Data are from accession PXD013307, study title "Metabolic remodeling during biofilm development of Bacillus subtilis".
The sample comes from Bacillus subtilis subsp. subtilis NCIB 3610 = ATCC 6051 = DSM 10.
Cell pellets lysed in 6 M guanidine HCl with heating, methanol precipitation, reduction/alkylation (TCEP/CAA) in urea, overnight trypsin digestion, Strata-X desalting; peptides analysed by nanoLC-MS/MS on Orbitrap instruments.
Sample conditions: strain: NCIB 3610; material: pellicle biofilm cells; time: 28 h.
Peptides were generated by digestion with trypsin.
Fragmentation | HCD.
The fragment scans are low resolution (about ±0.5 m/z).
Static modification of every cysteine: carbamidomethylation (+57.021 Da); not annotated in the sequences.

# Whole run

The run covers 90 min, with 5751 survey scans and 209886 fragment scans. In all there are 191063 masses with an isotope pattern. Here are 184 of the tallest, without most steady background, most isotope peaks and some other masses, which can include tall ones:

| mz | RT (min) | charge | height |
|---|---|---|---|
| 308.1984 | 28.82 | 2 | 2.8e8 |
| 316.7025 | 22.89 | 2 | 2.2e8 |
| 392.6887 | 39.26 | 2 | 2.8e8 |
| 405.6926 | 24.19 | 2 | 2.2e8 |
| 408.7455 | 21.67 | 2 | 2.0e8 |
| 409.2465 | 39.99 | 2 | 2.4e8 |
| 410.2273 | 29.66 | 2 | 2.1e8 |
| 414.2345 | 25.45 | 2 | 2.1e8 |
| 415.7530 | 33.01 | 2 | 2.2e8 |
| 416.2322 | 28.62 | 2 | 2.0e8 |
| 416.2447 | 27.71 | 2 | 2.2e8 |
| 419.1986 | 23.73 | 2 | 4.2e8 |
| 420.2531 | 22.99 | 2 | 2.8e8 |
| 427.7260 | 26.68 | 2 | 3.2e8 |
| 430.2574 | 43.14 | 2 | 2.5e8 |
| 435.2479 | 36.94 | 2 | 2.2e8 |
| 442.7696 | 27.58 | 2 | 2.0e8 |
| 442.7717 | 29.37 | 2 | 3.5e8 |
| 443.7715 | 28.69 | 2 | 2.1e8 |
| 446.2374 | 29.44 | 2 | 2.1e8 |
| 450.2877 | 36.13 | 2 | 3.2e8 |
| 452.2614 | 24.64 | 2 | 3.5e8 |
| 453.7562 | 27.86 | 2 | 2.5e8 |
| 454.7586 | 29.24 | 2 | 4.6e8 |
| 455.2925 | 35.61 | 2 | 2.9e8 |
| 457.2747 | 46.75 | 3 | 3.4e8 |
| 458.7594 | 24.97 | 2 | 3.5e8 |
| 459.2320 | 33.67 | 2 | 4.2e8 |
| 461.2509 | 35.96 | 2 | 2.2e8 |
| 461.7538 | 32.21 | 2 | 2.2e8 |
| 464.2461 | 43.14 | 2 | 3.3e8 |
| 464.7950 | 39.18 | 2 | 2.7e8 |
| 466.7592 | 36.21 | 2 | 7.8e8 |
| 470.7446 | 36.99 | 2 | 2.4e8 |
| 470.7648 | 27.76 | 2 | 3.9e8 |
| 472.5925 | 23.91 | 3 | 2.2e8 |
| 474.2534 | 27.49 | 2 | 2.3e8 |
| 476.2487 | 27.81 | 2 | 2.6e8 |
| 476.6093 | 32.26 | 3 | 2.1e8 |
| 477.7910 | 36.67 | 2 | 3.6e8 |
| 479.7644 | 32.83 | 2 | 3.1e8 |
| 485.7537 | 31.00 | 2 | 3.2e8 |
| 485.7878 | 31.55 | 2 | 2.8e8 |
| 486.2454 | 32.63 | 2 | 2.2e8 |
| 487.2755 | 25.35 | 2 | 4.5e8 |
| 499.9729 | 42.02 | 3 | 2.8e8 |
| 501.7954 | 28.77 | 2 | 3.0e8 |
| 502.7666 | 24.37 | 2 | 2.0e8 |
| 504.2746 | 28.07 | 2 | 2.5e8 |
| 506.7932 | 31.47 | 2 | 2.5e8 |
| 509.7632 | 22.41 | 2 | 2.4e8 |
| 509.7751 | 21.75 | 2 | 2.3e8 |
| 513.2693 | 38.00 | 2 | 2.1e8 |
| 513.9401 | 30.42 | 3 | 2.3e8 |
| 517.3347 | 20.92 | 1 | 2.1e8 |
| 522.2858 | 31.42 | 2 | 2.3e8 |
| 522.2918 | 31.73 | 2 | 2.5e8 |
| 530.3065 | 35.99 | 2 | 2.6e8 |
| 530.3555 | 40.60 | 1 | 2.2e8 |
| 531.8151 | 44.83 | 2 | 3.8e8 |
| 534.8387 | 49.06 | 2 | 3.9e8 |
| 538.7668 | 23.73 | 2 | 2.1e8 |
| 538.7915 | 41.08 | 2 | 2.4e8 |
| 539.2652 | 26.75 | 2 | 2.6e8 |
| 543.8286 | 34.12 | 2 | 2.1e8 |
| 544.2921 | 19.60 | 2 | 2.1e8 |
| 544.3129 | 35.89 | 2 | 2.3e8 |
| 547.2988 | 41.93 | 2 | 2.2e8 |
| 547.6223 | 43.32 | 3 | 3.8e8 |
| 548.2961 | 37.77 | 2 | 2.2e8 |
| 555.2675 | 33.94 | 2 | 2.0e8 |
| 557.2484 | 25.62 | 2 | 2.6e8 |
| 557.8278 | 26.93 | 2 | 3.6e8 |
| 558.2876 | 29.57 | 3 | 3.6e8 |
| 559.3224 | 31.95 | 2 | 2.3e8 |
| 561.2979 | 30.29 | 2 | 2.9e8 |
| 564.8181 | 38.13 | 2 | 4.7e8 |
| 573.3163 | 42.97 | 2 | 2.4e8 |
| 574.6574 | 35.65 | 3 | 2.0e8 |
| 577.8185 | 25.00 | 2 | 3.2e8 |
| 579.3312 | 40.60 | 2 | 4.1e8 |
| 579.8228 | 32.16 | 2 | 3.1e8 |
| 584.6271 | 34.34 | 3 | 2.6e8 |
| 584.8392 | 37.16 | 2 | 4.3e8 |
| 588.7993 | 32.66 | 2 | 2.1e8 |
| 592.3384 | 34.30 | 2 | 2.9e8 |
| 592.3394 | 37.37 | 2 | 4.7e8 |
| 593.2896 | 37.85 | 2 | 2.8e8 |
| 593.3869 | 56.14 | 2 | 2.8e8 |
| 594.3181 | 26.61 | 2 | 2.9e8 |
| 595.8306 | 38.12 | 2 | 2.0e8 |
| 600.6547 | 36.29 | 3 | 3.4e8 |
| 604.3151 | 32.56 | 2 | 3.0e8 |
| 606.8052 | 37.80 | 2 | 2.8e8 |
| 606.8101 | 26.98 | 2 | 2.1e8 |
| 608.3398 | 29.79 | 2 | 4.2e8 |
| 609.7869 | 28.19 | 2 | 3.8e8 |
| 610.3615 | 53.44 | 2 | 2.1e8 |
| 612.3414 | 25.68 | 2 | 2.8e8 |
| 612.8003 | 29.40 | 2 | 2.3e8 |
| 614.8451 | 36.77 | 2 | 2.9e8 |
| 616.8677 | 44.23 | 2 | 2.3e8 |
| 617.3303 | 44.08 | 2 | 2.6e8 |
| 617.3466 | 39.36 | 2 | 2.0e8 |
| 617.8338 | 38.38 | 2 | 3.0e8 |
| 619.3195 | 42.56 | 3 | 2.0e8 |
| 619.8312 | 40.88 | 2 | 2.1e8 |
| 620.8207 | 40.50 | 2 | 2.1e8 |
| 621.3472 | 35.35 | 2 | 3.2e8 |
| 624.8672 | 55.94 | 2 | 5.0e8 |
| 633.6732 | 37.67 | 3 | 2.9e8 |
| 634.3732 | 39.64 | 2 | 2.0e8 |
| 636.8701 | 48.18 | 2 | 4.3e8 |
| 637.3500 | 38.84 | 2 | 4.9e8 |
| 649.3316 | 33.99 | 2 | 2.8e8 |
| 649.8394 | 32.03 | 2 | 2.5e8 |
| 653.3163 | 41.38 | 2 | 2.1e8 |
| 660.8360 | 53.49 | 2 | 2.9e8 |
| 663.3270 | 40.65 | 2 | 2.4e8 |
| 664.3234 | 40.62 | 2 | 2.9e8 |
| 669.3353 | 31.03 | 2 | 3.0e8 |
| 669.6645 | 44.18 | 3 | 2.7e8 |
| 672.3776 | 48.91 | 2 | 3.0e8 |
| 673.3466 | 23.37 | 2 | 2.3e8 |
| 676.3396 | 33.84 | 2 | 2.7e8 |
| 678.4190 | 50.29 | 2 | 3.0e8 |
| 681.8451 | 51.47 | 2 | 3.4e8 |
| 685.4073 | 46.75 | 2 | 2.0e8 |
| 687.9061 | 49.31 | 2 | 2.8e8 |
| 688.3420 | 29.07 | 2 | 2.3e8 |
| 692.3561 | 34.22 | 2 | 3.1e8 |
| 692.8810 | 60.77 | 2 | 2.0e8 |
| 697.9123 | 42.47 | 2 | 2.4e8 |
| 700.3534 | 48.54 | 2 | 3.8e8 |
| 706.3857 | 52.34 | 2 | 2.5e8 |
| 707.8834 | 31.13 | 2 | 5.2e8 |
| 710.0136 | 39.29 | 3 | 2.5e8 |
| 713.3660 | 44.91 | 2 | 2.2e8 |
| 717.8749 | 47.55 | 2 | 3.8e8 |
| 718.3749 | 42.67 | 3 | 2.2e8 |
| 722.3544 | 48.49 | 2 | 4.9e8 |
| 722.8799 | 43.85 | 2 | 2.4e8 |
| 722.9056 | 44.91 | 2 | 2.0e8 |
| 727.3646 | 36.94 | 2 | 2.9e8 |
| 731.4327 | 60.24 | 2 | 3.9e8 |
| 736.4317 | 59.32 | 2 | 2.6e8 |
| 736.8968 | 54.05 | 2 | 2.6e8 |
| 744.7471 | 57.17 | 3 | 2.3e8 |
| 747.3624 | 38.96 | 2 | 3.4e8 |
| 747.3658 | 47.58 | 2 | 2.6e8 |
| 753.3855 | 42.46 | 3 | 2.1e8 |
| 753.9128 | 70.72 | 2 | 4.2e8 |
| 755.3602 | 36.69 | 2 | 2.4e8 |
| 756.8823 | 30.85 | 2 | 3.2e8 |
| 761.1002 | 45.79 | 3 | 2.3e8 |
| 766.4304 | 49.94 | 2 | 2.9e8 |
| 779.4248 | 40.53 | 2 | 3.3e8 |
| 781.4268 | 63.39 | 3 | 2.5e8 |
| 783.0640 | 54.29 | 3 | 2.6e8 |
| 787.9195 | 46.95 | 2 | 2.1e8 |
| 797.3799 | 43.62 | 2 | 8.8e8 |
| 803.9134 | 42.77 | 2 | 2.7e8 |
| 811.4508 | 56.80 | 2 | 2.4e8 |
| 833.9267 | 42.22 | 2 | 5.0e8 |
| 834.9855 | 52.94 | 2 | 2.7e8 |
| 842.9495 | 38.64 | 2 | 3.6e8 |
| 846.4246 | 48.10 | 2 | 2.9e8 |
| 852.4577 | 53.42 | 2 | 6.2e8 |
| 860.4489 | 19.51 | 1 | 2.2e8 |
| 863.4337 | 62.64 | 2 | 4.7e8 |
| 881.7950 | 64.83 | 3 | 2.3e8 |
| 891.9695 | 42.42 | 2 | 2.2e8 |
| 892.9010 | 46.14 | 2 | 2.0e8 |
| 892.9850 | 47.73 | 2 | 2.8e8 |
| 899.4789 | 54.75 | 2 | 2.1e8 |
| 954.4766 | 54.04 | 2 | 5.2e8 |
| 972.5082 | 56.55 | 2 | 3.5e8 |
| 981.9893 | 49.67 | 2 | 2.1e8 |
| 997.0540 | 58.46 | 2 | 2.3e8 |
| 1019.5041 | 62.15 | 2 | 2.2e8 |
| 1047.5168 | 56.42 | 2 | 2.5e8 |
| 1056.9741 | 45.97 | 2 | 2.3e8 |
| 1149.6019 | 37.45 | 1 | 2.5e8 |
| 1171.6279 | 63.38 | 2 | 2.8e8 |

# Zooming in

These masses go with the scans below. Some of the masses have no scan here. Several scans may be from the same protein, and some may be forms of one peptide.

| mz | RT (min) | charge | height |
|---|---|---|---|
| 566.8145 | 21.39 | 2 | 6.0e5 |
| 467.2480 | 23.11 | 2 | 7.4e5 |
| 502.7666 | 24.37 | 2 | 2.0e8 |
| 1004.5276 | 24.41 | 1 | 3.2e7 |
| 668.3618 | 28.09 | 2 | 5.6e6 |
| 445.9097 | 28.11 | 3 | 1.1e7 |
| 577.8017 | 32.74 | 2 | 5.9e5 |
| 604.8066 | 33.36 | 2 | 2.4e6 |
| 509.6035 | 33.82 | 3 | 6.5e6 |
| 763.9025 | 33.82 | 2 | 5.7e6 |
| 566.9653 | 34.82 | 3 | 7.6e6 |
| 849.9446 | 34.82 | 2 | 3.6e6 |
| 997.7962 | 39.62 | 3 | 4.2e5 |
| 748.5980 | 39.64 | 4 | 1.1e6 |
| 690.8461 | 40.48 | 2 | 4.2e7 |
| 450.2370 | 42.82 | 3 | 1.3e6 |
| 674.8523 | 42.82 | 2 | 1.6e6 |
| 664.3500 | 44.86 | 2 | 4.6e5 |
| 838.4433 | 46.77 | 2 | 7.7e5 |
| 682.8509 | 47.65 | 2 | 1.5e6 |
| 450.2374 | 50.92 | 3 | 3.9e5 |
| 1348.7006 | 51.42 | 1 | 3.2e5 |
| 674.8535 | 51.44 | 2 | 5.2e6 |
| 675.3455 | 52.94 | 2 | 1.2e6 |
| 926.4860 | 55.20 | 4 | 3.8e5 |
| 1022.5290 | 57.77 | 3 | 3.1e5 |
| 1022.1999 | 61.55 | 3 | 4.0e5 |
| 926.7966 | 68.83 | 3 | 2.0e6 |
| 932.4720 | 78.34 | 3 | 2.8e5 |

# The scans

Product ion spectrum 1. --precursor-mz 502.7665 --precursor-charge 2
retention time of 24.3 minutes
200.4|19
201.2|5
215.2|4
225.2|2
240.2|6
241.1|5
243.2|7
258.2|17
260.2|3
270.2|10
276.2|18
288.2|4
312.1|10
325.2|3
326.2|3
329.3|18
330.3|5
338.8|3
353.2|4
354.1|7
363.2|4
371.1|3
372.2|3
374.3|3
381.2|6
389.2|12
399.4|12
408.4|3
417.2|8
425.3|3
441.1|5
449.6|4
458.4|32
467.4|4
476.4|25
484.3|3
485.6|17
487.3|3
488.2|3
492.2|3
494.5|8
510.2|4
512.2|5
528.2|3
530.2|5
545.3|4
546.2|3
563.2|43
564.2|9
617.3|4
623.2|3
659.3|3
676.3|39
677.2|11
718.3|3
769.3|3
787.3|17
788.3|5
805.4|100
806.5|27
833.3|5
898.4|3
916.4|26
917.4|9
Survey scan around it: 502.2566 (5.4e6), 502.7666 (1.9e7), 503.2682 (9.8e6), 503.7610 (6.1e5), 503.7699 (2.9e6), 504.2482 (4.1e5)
Annotation: 276.2 = y2; 389.2 = y3; 476.4 = y4; 563.2 = y5; 676.3 = y6; 805.4 = y7; 200.4 = b2; 329.3 = b3; 258.2 = y2-H2O; 371.1 = y3-H2O; 545.3 = y5-H2O; 787.3 = y7-H2O; 916.4 = y8-NH3; 458.4 = y8-H2O^2; 312.1 = b3-NH3; 425.3 = b4-NH3; 512.2 = b5-NH3; 564.2 = y5+i; 677.2 = y6+i; 806.5 = y7+i; 917.4 = y8-NH3+i
Plausible peptides:
1. AQELSSLEK [99%]
From: Iron-uptake system-binding protein (feuA, P40409)

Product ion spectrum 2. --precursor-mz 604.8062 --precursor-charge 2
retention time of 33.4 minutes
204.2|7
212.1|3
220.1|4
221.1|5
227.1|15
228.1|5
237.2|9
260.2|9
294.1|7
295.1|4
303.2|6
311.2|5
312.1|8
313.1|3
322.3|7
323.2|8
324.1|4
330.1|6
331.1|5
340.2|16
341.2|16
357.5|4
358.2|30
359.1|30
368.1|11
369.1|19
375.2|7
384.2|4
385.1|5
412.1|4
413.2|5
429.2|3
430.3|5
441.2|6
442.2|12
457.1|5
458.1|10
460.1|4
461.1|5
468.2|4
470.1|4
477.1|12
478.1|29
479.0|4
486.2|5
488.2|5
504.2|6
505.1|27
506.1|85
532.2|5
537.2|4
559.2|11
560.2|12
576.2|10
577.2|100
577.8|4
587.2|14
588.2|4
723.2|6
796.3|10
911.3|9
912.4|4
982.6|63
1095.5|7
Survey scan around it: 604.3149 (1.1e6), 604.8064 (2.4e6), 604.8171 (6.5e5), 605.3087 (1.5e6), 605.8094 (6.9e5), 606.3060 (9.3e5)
Annotation: 260.2 = y2; 375.2 = y3; 504.2 = y4; 796.3 = y6; 911.3 = y7; 982.6 = y8; 1095.5 = y9; 227.1 = b2; 413.2 = b4; 576.2 = b5; 358.2 = y3-NH3; 486.2 = y4-H2O; 385.1 = a4; 912.4 = y7+i
Plausible peptides:
1. IIADYEQ[Deamidated]DLK [98%]
From: Iron-uptake system-binding protein (feuA, P40409)

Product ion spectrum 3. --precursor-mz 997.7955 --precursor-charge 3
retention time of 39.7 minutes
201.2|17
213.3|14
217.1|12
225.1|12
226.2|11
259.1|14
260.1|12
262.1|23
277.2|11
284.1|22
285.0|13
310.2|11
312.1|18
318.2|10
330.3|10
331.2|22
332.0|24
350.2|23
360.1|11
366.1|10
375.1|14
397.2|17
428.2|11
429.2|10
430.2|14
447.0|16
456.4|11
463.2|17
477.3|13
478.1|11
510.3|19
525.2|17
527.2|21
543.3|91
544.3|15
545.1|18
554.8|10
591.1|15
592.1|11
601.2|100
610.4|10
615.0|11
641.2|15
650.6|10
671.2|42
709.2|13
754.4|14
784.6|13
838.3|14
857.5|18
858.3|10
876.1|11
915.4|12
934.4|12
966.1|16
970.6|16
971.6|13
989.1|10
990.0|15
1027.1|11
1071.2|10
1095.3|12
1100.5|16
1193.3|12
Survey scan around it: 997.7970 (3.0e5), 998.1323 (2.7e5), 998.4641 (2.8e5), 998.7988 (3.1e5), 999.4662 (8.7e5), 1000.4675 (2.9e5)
Annotation: 331.2 = y3; 543.3 = y5; 671.2 = y6; 857.5 = y8; 1100.5 = y10; 709.2 = y13^2; 1095.3 = y19^2; 201.2 = b2; 330.3 = b3; 477.3 = b4; 591.1 = b5; 527.2 = b9^2; 601.2 = b10^2; 428.2 = y4-H2O; 312.1 = b3-H2O; 544.3 = y5+i; 858.3 = y8+i
Plausible peptides:
1. LSEM[Oxidation]NPDHIFVQFSDDENADKPDALK [99%]
From: Iron-uptake system-binding protein (feuA, P40409)

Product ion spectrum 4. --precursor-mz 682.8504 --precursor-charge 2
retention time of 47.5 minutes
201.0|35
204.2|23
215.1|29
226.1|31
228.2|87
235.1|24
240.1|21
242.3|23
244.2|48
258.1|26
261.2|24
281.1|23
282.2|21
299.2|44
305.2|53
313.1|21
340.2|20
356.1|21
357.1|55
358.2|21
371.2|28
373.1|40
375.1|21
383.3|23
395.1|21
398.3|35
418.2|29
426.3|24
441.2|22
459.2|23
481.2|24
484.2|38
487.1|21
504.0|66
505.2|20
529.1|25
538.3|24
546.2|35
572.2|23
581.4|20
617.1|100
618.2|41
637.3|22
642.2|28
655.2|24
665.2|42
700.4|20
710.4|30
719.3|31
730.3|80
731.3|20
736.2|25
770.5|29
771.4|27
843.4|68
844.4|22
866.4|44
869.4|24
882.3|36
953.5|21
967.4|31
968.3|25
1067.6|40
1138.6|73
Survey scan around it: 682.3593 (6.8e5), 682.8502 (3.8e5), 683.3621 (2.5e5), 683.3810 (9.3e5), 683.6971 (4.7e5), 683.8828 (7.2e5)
Annotation: 204.2 = y2; 305.2 = y3; 418.2 = y4; 546.2 = y5; 617.1 = y6; 730.3 = y7; 843.4 = y8; 244.2 = b2; 375.1 = b3; 226.1 = b2-H2O; 357.1 = b3-H2O; 504.0 = b4-H2O; 505.2 = b4-H2O+i; 618.2 = y6+i; 731.3 = y7+i; 844.4 = y8+i
Plausible peptides:
1. ENMM[Oxidation]LLAQLTGK [95%]
2. ENM[Oxidation]MLLAQLTGK [5%]
From: Iron-uptake system-binding protein (feuA, P40409)

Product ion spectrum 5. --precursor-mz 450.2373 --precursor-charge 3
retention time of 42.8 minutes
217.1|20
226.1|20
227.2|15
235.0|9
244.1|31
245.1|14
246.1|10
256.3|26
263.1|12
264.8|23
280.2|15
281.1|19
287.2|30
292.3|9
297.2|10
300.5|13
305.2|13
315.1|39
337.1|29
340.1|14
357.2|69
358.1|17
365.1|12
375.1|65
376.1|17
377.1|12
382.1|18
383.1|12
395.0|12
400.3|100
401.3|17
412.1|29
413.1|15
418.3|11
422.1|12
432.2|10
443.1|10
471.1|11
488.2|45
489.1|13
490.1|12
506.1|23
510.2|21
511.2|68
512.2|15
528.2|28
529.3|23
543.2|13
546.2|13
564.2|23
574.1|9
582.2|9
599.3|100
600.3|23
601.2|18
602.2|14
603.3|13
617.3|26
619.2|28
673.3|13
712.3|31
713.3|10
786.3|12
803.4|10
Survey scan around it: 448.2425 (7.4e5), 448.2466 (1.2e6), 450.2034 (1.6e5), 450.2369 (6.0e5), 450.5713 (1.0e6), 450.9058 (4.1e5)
Relative to scan 4, this peptide measures about 16.00 Da lighter. The peaks in common include that scan's b2, b3, y3, y4, y5 and y6.
Annotation: 305.2 = y3; 418.3 = y4; 546.2 = y5; 617.3 = y6; 422.1 = y8^2; 244.1 = b2; 375.1 = b3; 506.1 = b4; 619.2 = b5; 803.4 = b7; 287.2 = y3-H2O; 488.2 = y9^2 or b4-H2O; 376.1 = b3+i
Plausible peptides:
1. ENMMLLAQLTGK [99%]
From: Iron-uptake system-binding protein (feuA, P40409)

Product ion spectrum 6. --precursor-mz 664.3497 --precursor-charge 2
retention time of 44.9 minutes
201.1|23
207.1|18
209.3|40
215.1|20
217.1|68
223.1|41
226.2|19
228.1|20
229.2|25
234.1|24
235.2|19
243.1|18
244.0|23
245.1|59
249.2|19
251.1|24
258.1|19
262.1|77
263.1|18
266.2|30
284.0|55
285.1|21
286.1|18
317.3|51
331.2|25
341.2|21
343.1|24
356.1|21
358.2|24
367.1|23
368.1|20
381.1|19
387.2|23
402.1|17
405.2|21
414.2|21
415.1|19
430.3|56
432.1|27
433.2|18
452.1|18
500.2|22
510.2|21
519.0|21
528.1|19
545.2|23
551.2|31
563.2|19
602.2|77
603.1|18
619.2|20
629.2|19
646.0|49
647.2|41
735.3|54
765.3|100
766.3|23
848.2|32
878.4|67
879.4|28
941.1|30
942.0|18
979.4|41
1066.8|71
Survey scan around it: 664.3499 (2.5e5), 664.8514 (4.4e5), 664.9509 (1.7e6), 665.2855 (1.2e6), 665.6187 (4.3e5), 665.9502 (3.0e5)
Annotation: 317.3 = y3; 430.3 = y4; 602.2 = y6; 765.3 = y7; 878.4 = y8; 979.4 = y9; 262.1 = b2; 563.2 = b5; 243.1 = y2-NH3; 244.0 = b2-H2O; 245.1 = b2-NH3; 432.1 = b4-H2O; 234.1 = a2; 545.2 = y5 or b5-H2O; 603.1 = y6+i; 879.4 = y8+i
Plausible peptides:
1. FNSTLYGDLGLK [99%]
From: Iron-uptake system-binding protein (feuA, P40409)

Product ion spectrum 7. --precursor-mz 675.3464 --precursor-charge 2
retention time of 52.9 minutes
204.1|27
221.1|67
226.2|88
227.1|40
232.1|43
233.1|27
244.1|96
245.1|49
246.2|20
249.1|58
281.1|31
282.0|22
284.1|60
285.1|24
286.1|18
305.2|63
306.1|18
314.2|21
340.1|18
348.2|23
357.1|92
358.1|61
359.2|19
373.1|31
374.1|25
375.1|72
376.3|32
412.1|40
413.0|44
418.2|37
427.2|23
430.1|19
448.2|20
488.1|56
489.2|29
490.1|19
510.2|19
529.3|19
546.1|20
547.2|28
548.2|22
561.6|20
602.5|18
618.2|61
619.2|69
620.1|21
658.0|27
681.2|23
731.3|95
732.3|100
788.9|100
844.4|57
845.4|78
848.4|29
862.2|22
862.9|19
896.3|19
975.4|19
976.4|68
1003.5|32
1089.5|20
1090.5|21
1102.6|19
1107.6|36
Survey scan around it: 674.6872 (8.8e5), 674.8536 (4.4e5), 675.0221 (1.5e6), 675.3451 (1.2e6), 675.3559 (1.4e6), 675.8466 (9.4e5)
Against scan 5, the neutral mass is about 0.99 Da heavier. Recurring here: that scan's b2, b3, b5, y3 and y4.
Annotation: 204.1 = y2; 305.2 = y3; 418.2 = y4; 547.2 = y5; 618.2 = y6; 731.3 = y7; 844.4 = y8; 975.4 = y9; 244.1 = b2; 375.1 = b3; 619.2 = b5; 732.3 = b6; 529.3 = y5-H2O; 357.1 = b3-H2O; 488.1 = b4-H2O; 620.1 = b5+i
Plausible peptides:
1. ENMMLLAQ[Deamidated]LTGK [98%]
From: Iron-uptake system-binding protein (feuA, P40409)

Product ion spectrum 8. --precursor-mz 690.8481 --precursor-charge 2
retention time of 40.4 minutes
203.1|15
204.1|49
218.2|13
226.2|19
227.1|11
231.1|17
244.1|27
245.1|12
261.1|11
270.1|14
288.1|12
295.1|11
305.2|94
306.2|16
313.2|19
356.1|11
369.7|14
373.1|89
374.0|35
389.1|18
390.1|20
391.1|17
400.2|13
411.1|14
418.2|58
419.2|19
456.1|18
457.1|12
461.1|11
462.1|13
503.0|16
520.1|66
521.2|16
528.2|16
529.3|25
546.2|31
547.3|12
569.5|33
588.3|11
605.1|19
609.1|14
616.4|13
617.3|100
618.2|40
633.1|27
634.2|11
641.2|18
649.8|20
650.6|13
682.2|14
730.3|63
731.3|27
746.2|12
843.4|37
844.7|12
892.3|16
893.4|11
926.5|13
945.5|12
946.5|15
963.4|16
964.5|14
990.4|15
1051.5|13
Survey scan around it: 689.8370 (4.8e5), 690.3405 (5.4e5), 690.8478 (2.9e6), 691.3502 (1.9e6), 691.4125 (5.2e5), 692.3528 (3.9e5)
Compared with scan 4, this peptide measures about 16.00 Da heavier. Recurring here: that scan's b2, y2, y3, y4, y5, y6, y7 and y8. Shifted by that mass: that scan's b3 to 391.1.
Annotation: 204.1 = y2; 305.2 = y3; 418.2 = y4; 546.2 = y5; 617.3 = y6; 730.3 = y7; 843.4 = y8; 990.4 = y9; 569.5 = y10^2; 244.1 = b2; 391.1 = b3; 963.4 = b8; 288.1 = y3-NH3; 400.2 = y4-H2O; 373.1 = b3-H2O; 520.1 = b4-H2O; 633.1 = b5-H2O; 746.2 = b6-H2O; 945.5 = b8-H2O; 419.2 = y4+i; 547.3 = y5+i; 618.2 = y6+i; 731.3 = y7+i
Plausible peptides:
1. ENM[Oxidation]M[Oxidation]LLAQLTGK [99%]
From: Iron-uptake system-binding protein (feuA, P40409)

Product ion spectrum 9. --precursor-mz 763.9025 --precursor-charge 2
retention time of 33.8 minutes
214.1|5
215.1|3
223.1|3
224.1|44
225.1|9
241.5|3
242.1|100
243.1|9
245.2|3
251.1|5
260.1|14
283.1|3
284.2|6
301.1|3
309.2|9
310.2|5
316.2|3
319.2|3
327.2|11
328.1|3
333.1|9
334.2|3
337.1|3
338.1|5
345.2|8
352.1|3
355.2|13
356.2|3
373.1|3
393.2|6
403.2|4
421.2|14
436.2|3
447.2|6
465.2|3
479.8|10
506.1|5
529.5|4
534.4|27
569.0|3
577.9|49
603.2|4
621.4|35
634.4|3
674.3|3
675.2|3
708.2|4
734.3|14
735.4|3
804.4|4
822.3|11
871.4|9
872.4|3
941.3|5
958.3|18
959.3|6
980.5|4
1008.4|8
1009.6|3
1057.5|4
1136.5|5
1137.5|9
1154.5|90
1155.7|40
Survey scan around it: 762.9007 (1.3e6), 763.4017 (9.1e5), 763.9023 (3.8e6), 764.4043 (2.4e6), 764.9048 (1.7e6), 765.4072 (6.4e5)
Annotation: 333.1 = y2; 447.2 = y3; 534.4 = y4; 621.4 = y5; 734.3 = y6; 871.4 = y7; 436.2 = y7^2; 958.3 = y8; 479.8 = y8^2; 1057.5 = y9; 1154.5 = y10; 577.9 = y10^2; 634.4 = y11^2; 260.1 = b3; 373.1 = b4; 316.2 = y2-NH3; 603.2 = y5-H2O; 941.3 = y8-NH3; 1136.5 = y10-H2O; 1137.5 = y10-NH3; 242.1 = b3-H2O; 355.2 = b4-H2O; 345.2 = a4; 872.4 = y7+i; 959.3 = y8+i; 1155.7 = y10+i
Plausible peptides:
1. GTTIPVSHISSNWK [99%]
From: Iron-uptake system-binding protein (feuA, P40409)

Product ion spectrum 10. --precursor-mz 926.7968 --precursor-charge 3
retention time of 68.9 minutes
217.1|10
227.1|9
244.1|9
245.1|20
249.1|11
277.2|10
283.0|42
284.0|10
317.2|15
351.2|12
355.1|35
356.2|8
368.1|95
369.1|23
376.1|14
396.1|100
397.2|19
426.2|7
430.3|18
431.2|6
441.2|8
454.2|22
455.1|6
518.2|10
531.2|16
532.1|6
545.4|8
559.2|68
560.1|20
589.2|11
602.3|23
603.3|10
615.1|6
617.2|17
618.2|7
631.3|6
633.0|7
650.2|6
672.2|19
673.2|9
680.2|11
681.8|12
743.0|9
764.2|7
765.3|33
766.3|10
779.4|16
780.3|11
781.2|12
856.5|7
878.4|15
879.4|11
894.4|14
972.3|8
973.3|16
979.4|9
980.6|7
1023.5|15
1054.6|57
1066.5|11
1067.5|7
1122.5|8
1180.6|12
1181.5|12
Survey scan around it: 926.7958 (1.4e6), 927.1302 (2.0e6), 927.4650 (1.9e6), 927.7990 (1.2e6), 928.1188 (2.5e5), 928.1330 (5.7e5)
Against scan 6, the neutral mass is about 1450.68 Da heavier. Shared peaks include scan 6's y3, y4, y6, y7, y8 and y9.
Annotation: 317.2 = y3; 430.3 = y4; 545.4 = y5; 602.3 = y6; 765.3 = y7; 878.4 = y8; 979.4 = y9; 1066.5 = y10; 1180.6 = y11; 972.3 = y17^2; 283.0 = b3; 396.1 = b4; 559.2 = b5; 672.2 = b6; 368.1 = a4; 531.2 = a5 or b9^2; 397.2 = b4+i; 431.2 = y4+i; 560.1 = b5+i; 603.3 = y6+i; 673.2 = b6+i; 766.3 = y7+i; 879.4 = y8+i; 980.6 = y9+i; 1067.5 = y10+i
Plausible peptides:
1. [Gln->pyro-Glu]-QGNIYIYPEQVYFNSTLYGDLGLK [99%]
From: Iron-uptake system-binding protein (feuA, P40409)

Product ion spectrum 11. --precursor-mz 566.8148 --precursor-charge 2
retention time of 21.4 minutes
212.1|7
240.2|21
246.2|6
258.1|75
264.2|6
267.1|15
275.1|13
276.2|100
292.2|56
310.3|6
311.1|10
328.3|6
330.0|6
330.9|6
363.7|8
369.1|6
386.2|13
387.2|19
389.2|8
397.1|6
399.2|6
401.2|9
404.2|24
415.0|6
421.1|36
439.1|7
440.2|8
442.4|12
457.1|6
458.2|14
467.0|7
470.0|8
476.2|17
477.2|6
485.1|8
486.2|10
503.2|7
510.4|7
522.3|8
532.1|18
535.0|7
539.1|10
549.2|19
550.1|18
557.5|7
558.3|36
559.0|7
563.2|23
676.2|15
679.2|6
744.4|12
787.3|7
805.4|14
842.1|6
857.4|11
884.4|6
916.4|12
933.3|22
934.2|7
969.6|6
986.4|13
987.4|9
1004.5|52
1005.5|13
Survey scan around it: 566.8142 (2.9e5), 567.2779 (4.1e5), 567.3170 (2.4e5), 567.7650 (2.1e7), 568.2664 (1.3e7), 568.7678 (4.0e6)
Relative to scan 1, the neutral mass is about 128.10 Da heavier. Shared peaks include that scan's y2, y3, y4, y5, y6 and y7. Moved by the same mass: scan 1's b2 to 328.3 (b3 here), b3 to 457.1 (b4 here).
Annotation: 276.2 = y2; 389.2 = y3; 476.2 = y4; 563.2 = y5; 676.2 = y6; 805.4 = y7; 933.3 = y8; 1004.5 = y9; 328.3 = b3; 457.1 = b4; 744.4 = b7; 857.4 = b8; 986.4 = b9; 258.1 = y2-H2O; 787.3 = y7-H2O; 916.4 = y8-NH3; 310.3 = b3-H2O; 311.1 = b3-NH3; 439.1 = b4-H2O; 440.2 = b4-NH3; 458.2 = y4-H2O or y8-H2O^2; 477.2 = y4+i; 934.2 = y8+i; 987.4 = b9+i; 1005.5 = y9+i
Plausible peptides:
1. KAQELSSLEK [99%]
From: Iron-uptake system-binding protein (feuA, P40409)

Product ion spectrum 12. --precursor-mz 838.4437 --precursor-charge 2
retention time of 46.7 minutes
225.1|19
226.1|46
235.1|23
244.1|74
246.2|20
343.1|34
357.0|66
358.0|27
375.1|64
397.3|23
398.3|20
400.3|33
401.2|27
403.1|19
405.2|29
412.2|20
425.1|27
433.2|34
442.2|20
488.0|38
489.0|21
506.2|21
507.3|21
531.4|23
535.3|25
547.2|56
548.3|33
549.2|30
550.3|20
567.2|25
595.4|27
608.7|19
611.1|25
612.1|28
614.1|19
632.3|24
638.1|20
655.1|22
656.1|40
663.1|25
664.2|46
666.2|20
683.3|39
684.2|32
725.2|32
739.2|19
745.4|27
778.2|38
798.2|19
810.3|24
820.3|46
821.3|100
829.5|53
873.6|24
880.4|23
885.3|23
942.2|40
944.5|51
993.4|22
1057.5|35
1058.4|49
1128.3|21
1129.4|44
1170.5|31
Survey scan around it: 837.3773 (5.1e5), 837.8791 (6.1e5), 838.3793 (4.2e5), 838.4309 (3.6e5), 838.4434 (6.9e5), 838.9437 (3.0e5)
Compared with scan 5, the neutral mass is about 327.18 Da heavier. The peaks in common include scan 5's b2, b3 and b4. Moved by the same mass: that scan's y3 to 632.3 (y5 here), y4 to 745.4 (y6 here), y5 to 873.6 (y7 here), y6 to 944.5 (y8 here).
Annotation: 632.3 = y5; 745.4 = y6; 873.6 = y7; 944.5 = y8; 1057.5 = y9; 1170.5 = y10; 244.1 = b2; 375.1 = b3; 506.2 = b4; 357.0 = b3-H2O; 488.0 = b4-H2O; 829.5 = parent-H2O^2
Plausible peptides:
1. ENMMLLAQLTGK[Butyryl]EK [65%]
2. ENMMLLAQLTGKEK[Butyryl] [25%]
From: Iron-uptake system-binding protein (feuA, P40409)

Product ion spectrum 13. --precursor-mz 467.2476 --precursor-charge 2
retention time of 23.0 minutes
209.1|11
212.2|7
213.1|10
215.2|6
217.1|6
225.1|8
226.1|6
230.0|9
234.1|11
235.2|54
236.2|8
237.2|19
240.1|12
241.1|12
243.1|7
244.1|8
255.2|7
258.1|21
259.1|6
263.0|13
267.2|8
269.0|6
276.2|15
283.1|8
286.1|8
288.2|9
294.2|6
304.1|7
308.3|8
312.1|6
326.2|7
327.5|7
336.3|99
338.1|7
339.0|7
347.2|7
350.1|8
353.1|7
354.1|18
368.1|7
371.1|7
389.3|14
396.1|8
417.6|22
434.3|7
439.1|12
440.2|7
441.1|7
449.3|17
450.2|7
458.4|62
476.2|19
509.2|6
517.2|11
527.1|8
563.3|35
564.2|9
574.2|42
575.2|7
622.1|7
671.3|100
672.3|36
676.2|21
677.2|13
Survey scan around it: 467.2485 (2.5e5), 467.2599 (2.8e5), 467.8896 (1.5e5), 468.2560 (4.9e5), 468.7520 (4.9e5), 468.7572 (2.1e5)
Relative to scan 1, the neutral mass is about 71.04 Da lighter. Recurring here: scan 1's y2, y3, y4, y5 and y6. Moved by the same mass: that scan's b3 to 258.1 (b2 here).
Annotation: 276.2 = y2; 389.3 = y3; 476.2 = y4; 563.3 = y5; 676.2 = y6; 258.1 = b2; 240.1 = b2-H2O; 241.1 = b2-NH3; 353.1 = b3-H2O; 354.1 = b3-NH3; 230.0 = a2; 458.4 = parent-H2O^2; 564.2 = y5+i
Plausible peptides:
1. QELSSLEK [99%]
From: Iron-uptake system-binding protein (feuA, P40409)

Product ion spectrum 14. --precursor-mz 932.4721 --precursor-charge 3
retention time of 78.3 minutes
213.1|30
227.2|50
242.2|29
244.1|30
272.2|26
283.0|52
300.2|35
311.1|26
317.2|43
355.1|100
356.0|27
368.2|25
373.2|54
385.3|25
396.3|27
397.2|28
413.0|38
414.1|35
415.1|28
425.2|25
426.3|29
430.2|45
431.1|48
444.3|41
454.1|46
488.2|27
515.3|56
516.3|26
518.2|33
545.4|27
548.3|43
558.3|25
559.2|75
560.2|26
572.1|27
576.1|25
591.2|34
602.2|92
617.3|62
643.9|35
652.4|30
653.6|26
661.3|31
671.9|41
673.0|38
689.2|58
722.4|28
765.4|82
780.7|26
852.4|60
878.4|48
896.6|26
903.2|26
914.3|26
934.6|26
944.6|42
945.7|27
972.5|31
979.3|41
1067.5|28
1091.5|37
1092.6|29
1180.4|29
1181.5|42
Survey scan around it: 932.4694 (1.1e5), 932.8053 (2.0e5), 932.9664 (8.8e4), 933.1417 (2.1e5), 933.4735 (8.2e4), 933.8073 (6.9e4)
Against scan 10, this peptide measures about 17.03 Da heavier. The peaks in common include that scan's y4, y5, y6, y7, y8, y9, y11 and y17^2. Moved by the same mass: that scan's b3 to 300.2, b4 to 413.0, b5 to 576.1, b6 to 689.2.
Annotation: 317.2 = y3; 430.2 = y4; 545.4 = y5; 602.2 = y6; 765.4 = y7; 878.4 = y8; 979.3 = y9; 1180.4 = y11; 972.5 = y17^2; 300.2 = b3; 413.0 = b4; 576.1 = b5; 689.2 = b6; 852.4 = b7
Plausible peptides:
1. QGNIYIYPEQVYFNSTLYGDLGLK [99%]
From: Iron-uptake system-binding protein (feuA, P40409)

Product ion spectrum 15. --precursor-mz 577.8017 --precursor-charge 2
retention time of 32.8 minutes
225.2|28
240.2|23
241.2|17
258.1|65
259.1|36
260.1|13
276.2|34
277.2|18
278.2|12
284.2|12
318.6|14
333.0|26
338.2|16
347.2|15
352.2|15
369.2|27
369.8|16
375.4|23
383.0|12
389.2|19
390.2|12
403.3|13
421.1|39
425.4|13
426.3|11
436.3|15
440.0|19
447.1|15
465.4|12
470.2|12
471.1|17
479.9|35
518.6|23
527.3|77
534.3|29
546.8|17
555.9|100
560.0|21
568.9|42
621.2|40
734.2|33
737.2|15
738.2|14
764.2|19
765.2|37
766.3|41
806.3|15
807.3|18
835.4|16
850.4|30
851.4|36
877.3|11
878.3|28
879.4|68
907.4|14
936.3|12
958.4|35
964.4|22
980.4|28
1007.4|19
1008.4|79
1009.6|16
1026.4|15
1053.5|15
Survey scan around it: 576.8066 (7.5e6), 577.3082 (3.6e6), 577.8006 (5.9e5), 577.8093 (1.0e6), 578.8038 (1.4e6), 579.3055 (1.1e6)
Against scan 9, this peptide measures about 372.20 Da lighter. The peaks in common include scan 9's y2, y3, y5, y6, y7^2, y8 and y8^2.
Annotation: 333.0 = y2; 447.1 = y3; 621.2 = y5; 734.2 = y6; 436.3 = y7^2; 958.4 = y8; 479.9 = y8^2; 284.2 = b3; 421.1 = b4; 1008.4 = b9; 980.4 = a9; 534.3 = b5 or y4; 568.9 = parent-H2O^2; 1009.6 = b9+i
Plausible peptides:
1. PVSHISSNWK [99%]
From: Iron-uptake system-binding protein (feuA, P40409)

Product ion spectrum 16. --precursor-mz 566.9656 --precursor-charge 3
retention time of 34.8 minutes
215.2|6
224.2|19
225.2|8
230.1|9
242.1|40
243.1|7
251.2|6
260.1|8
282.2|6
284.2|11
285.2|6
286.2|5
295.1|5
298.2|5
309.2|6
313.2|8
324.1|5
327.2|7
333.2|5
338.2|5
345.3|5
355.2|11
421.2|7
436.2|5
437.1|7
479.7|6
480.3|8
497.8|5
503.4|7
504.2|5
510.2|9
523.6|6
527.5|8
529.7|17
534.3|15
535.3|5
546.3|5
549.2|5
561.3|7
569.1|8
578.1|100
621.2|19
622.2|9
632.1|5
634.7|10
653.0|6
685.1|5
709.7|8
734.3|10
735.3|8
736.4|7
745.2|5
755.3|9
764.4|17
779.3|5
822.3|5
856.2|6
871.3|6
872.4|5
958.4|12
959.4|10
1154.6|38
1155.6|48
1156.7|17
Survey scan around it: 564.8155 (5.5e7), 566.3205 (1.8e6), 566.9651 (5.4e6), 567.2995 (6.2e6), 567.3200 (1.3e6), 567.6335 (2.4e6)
Compared with scan 9, this peptide measures about 172.08 Da heavier. Shared peaks include scan 9's y6, y7, y7^2, y8, y8^2, y10, y10^2 and y11^2.
Annotation: 333.2 = y2; 224.2 = y3^2; 534.3 = y4; 621.2 = y5; 734.3 = y6; 871.3 = y7; 436.2 = y7^2; 958.4 = y8; 479.7 = y8^2; 529.7 = y9^2; 1154.6 = y10; 578.1 = y10^2; 634.7 = y11^2; 764.4 = y14^2; 230.1 = b3; 535.3 = y4+i; 622.2 = y5+i
Plausible peptides:
1. TAGTTIPVSHISSNWK [99%]
From: Iron-uptake system-binding protein (feuA, P40409)

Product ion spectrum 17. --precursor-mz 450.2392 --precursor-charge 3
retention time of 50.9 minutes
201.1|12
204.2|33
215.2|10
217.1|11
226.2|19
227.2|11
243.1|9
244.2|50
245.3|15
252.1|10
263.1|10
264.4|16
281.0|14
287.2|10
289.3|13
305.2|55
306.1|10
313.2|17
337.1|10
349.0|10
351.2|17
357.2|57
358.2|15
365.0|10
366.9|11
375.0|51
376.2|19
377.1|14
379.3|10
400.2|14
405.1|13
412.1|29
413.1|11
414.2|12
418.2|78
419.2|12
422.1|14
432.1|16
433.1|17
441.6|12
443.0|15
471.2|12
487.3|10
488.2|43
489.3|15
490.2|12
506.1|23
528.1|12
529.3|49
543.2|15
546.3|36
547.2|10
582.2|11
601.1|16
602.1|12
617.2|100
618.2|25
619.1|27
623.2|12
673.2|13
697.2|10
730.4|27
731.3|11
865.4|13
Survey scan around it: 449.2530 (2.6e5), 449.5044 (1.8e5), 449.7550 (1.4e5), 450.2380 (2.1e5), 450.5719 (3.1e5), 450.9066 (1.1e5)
Same precursor as scan 5, but 8 min later. Recurring here: scan 5's b2, b3, b4, b5, y3, y4, y5 and y6.
Annotation: 204.2 = y2; 305.2 = y3; 418.2 = y4; 546.3 = y5; 617.2 = y6; 730.4 = y7; 244.2 = b2; 375.0 = b3; 506.1 = b4; 619.1 = b5; 366.9 = b6^2; 400.2 = y4-H2O; 488.2 = y9^2 or b4-H2O; 419.2 = y4+i; 547.2 = y5+i; 618.2 = y6+i; 731.3 = y7+i
Plausible peptides:
1. ENMMLLAQLTGK [99%]
From: Iron-uptake system-binding protein (feuA, P40409)

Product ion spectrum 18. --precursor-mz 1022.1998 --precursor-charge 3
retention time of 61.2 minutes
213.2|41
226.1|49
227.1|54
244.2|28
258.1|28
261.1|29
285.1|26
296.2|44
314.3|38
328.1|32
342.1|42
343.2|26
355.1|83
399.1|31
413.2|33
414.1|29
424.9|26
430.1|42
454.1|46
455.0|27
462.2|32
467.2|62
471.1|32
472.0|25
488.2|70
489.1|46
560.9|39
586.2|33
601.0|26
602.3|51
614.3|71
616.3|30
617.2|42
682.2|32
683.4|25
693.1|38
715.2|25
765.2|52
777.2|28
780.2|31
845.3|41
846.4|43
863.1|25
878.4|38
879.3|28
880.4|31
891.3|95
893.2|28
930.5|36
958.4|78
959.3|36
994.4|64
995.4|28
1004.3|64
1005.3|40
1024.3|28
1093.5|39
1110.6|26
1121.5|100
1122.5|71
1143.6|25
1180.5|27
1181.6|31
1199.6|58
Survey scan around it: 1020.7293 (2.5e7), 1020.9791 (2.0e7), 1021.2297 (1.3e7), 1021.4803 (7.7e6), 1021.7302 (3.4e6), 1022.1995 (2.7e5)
Relative to scan 14, the neutral mass is about 269.18 Da heavier. The peaks in common include that scan's y4, y6, y7, y8 and y11. Shifted by that mass: scan 14's b4 to 682.2 (b6 here), b5 to 845.3 (b7 here), b6 to 958.4 (b8 here), b7 to 1121.5 (b9 here).
Annotation: 430.1 = y4; 602.3 = y6; 765.2 = y7; 878.4 = y8; 1180.5 = y11; 1110.6 = y19^2; 285.1 = b5^2; 682.2 = b6; 845.3 = b7; 958.4 = b8; 1121.5 = b9; 959.3 = b8+i; 1122.5 = b9+i
Plausible peptides:
1. IRQGNIYIYPEQVYFNSTLYGDLGLK [90%]
From: Iron-uptake system-binding protein (feuA, P40409)

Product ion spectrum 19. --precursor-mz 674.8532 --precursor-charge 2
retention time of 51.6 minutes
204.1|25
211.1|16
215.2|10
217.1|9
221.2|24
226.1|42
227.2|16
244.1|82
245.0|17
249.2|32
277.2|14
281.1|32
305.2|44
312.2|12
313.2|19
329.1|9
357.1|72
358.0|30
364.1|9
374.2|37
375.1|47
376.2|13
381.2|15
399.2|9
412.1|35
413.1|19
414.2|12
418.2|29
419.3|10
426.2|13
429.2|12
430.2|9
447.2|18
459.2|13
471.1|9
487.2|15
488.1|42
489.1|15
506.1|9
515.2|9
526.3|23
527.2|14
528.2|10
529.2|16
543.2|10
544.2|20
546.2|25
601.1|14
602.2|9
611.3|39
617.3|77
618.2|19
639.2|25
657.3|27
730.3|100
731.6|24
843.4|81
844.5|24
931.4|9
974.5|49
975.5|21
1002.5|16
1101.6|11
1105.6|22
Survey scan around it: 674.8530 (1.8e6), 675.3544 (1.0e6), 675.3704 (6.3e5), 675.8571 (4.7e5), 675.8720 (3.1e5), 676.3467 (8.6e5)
Same neutral mass as scan 5, in a different charge state, but 9 min later. Recurring here: scan 5's b2, b3, b4, y3, y4, y5 and y6.
Annotation: 204.1 = y2; 305.2 = y3; 418.2 = y4; 546.2 = y5; 617.3 = y6; 730.3 = y7; 843.4 = y8; 974.5 = y9; 1105.6 = y10; 244.1 = b2; 375.1 = b3; 506.1 = b4; 931.4 = b8; 529.2 = y5-NH3; 357.1 = b3-H2O; 488.1 = b4-H2O; 601.1 = b5-H2O; 376.2 = b3+i; 419.3 = y4+i; 618.2 = y6+i; 844.5 = y8+i; 975.5 = y9+i
Plausible peptides:
1. ENMMLLAQLTGK [99%]
From: Iron-uptake system-binding protein (feuA, P40409)

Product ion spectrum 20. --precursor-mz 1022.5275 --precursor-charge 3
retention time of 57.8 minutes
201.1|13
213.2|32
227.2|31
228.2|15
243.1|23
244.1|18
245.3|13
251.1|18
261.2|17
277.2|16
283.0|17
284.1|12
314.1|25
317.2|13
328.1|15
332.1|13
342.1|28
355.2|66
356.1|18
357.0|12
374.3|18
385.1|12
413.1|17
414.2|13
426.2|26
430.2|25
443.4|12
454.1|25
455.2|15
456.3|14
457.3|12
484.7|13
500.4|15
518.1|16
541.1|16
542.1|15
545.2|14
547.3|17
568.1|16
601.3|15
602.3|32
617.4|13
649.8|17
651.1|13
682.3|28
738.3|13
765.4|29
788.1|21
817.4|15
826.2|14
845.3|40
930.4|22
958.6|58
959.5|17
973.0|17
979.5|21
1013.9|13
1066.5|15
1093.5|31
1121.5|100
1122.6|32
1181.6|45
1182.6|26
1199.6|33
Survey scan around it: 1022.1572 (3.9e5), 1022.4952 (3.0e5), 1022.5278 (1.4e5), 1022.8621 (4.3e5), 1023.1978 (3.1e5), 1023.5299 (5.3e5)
Annotation: 317.2 = y3; 430.2 = y4; 545.2 = y5; 602.3 = y6; 765.4 = y7; 979.5 = y9; 1066.5 = y10; 1181.6 = y11; 973.0 = y17^2; 682.3 = b6; 845.3 = b7; 958.6 = b8; 1121.5 = b9; 738.3 = b12^2; 788.1 = b13^2; 817.4 = a7; 930.4 = a8; 1093.5 = a9; 959.5 = b8+i; 1122.6 = b9+i; 1182.6 = y11+i
Plausible peptides:
1. IRQGNIYIYPEQVYFN[Deamidated]STLYGDLGLK [40%]
From: Iron-uptake system-binding protein (feuA, P40409), if the peptide is right

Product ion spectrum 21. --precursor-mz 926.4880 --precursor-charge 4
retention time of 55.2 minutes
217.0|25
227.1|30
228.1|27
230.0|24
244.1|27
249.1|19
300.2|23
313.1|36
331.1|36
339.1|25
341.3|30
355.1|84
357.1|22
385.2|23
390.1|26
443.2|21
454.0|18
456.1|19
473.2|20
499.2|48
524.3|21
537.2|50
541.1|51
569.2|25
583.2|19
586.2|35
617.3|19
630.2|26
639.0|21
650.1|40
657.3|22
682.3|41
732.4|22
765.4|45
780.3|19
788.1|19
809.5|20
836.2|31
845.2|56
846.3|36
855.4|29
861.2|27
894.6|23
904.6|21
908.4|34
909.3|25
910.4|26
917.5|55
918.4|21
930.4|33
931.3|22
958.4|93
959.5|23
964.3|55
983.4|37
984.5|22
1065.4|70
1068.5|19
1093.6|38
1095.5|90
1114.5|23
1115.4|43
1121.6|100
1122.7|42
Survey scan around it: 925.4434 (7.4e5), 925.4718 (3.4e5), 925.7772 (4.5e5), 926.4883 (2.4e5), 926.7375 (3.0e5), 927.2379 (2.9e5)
Relative to scan 18, this peptide measures about 638.35 Da heavier. The peaks in common include that scan's b6, b7, b8 and b9. Shifted by that mass: that scan's y4 to 1068.5 (y10 here).
Annotation: 586.2 = y5; 657.3 = y6; 1068.5 = y10; 809.5 = y15^2; 983.4 = y18^2; 1065.4 = y19^2; 1114.5 = y20^2; 682.3 = b6; 845.2 = b7; 958.4 = b8; 1121.6 = b9; 788.1 = b13^2; 357.1 = y3-H2O; 846.3 = b7+i; 959.5 = b8+i; 1122.7 = b9+i
Plausible peptides:
1. IRQGNIYIYPEQVYFNSTLYGDLGLKAPNEVK [99%]
From: Iron-uptake system-binding protein (feuA, P40409)

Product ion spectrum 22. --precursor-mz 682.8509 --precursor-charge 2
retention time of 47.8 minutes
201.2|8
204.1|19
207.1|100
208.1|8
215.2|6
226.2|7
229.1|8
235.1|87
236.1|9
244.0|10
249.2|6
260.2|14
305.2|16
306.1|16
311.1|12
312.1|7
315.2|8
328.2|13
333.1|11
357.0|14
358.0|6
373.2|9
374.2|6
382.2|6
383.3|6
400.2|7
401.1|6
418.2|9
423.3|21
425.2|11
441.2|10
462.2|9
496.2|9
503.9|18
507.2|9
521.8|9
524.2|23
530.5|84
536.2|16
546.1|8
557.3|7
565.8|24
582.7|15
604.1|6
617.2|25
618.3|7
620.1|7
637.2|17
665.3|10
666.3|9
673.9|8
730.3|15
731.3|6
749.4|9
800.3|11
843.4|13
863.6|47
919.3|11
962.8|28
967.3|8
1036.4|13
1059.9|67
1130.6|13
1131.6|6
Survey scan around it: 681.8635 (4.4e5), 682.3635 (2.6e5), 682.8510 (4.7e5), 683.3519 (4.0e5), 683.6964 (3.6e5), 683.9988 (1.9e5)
Same precursor as scan 4 and at about the same time. Shared peaks include scan 4's b2, y2, y3, y4, y5 and y8.
Annotation: 204.1 = y2; 305.2 = y3; 418.2 = y4; 546.1 = y5; 843.4 = y8; 244.0 = b2; 400.2 = y4-H2O; 226.2 = b2-H2O; 357.0 = b3-H2O; 503.9 = b4-H2O; 617.2 = y6 or b5-H2O; 730.3 = y7 or b6-H2O; 673.9 = parent-H2O^2
Plausible peptides:
1. ENMM[Oxidation]LLAQLTGK [90%]
2. ENM[Oxidation]MLLAQLTGK [10%]
From: Iron-uptake system-binding protein (feuA, P40409)

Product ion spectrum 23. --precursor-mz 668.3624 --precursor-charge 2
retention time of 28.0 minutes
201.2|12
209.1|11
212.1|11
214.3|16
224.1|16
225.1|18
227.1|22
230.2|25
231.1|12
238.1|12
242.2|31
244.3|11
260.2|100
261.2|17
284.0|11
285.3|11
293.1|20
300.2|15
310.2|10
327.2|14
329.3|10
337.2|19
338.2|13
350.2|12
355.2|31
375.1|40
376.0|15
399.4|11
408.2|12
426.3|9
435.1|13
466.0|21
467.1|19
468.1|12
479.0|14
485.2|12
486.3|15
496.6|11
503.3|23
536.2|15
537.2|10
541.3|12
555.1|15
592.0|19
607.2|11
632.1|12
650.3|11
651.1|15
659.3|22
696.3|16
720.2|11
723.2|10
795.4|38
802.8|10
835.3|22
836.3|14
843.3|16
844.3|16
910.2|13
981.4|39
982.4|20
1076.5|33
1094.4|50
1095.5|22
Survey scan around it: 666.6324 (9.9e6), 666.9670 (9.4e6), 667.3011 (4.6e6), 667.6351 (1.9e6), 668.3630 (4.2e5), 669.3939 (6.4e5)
Annotation: 260.2 = y2; 375.1 = y3; 503.3 = y4; 795.4 = y6; 981.4 = y8; 1094.4 = y9; 242.2 = b2; 355.2 = b3; 426.3 = b4; 541.3 = b5; 1076.5 = b9; 224.1 = b2-H2O; 225.1 = b2-NH3; 337.2 = b3-H2O; 327.2 = a3; 659.3 = parent-H2O^2; 982.4 = y8+i; 1095.5 = y9+i
Plausible peptides:
1. KIIADYEQDLK [99%]
From: Iron-uptake system-binding protein (feuA, P40409)

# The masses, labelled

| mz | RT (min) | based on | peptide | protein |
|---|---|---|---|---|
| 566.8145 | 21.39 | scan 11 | KAQELSSLEK | feuA |
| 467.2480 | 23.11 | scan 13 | QELSSLEK | feuA |
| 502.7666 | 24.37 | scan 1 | AQELSSLEK | feuA |
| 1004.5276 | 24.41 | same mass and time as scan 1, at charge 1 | AQELSSLEK | feuA |
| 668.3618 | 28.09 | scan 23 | KIIADYEQDLK | feuA |
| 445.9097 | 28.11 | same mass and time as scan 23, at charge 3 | KIIADYEQDLK | feuA |
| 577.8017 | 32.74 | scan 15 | PVSHISSNWK | feuA |
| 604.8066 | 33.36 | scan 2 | IIADYEQ[Deamidated]DLK | feuA |
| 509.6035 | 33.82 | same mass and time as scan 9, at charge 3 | GTTIPVSHISSNWK | feuA |
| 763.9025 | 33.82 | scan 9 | GTTIPVSHISSNWK | feuA |
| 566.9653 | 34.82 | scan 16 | TAGTTIPVSHISSNWK | feuA |
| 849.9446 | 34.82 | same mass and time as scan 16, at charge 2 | TAGTTIPVSHISSNWK | feuA |
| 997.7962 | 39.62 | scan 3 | LSEM[Oxidation]NPDHIFVQFSDDENADKPDALK | feuA |
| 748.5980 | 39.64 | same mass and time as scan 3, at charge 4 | LSEM[Oxidation]NPDHIFVQFSDDENADKPDALK | feuA |
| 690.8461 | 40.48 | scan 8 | ENM[Oxidation]M[Oxidation]LLAQLTGK | feuA |
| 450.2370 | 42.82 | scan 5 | ENMMLLAQLTGK | feuA |
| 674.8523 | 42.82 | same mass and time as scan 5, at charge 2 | ENMMLLAQLTGK | feuA |
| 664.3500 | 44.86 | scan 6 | FNSTLYGDLGLK | feuA |
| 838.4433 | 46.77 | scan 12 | ENMMLLAQLTGK[Butyryl]EK (site uncertain) | feuA |
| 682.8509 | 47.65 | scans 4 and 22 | ENMM[Oxidation]LLAQLTGK (site uncertain) | feuA |
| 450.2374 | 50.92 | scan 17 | ENMMLLAQLTGK | feuA |
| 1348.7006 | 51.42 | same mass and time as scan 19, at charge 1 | ENMMLLAQLTGK | feuA |
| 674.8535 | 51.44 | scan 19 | ENMMLLAQLTGK | feuA |
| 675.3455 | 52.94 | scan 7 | ENMMLLAQ[Deamidated]LTGK | feuA |
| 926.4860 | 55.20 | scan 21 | IRQGNIYIYPEQVYFNSTLYGDLGLKAPNEVK | feuA |
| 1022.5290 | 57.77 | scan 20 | IRQGNIYIYPEQVYFN[Deamidated]STLYGDLGLK (only a guess) | feuA, if the peptide is right |
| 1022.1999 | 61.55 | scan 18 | IRQGNIYIYPEQVYFNSTLYGDLGLK | feuA |
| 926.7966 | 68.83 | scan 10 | [Gln->pyro-Glu]-QGNIYIYPEQVYFNSTLYGDLGLK | feuA |
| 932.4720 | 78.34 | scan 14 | QGNIYIYPEQVYFNSTLYGDLGLK | feuA |

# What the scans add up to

- Scans 1, 2, 3, 4, 5, 6, 7, 8, 9, 10, 11, 12, 13, 14, 15, 16, 17, 18, 19, 21, 22 and 23: 15 peptides of Iron-uptake system-binding protein (feuA, P40409). These scans cover residues 135-164, 168-178, 198-229 and 232-267 of its 317 residues. Scan 20 may belong here too.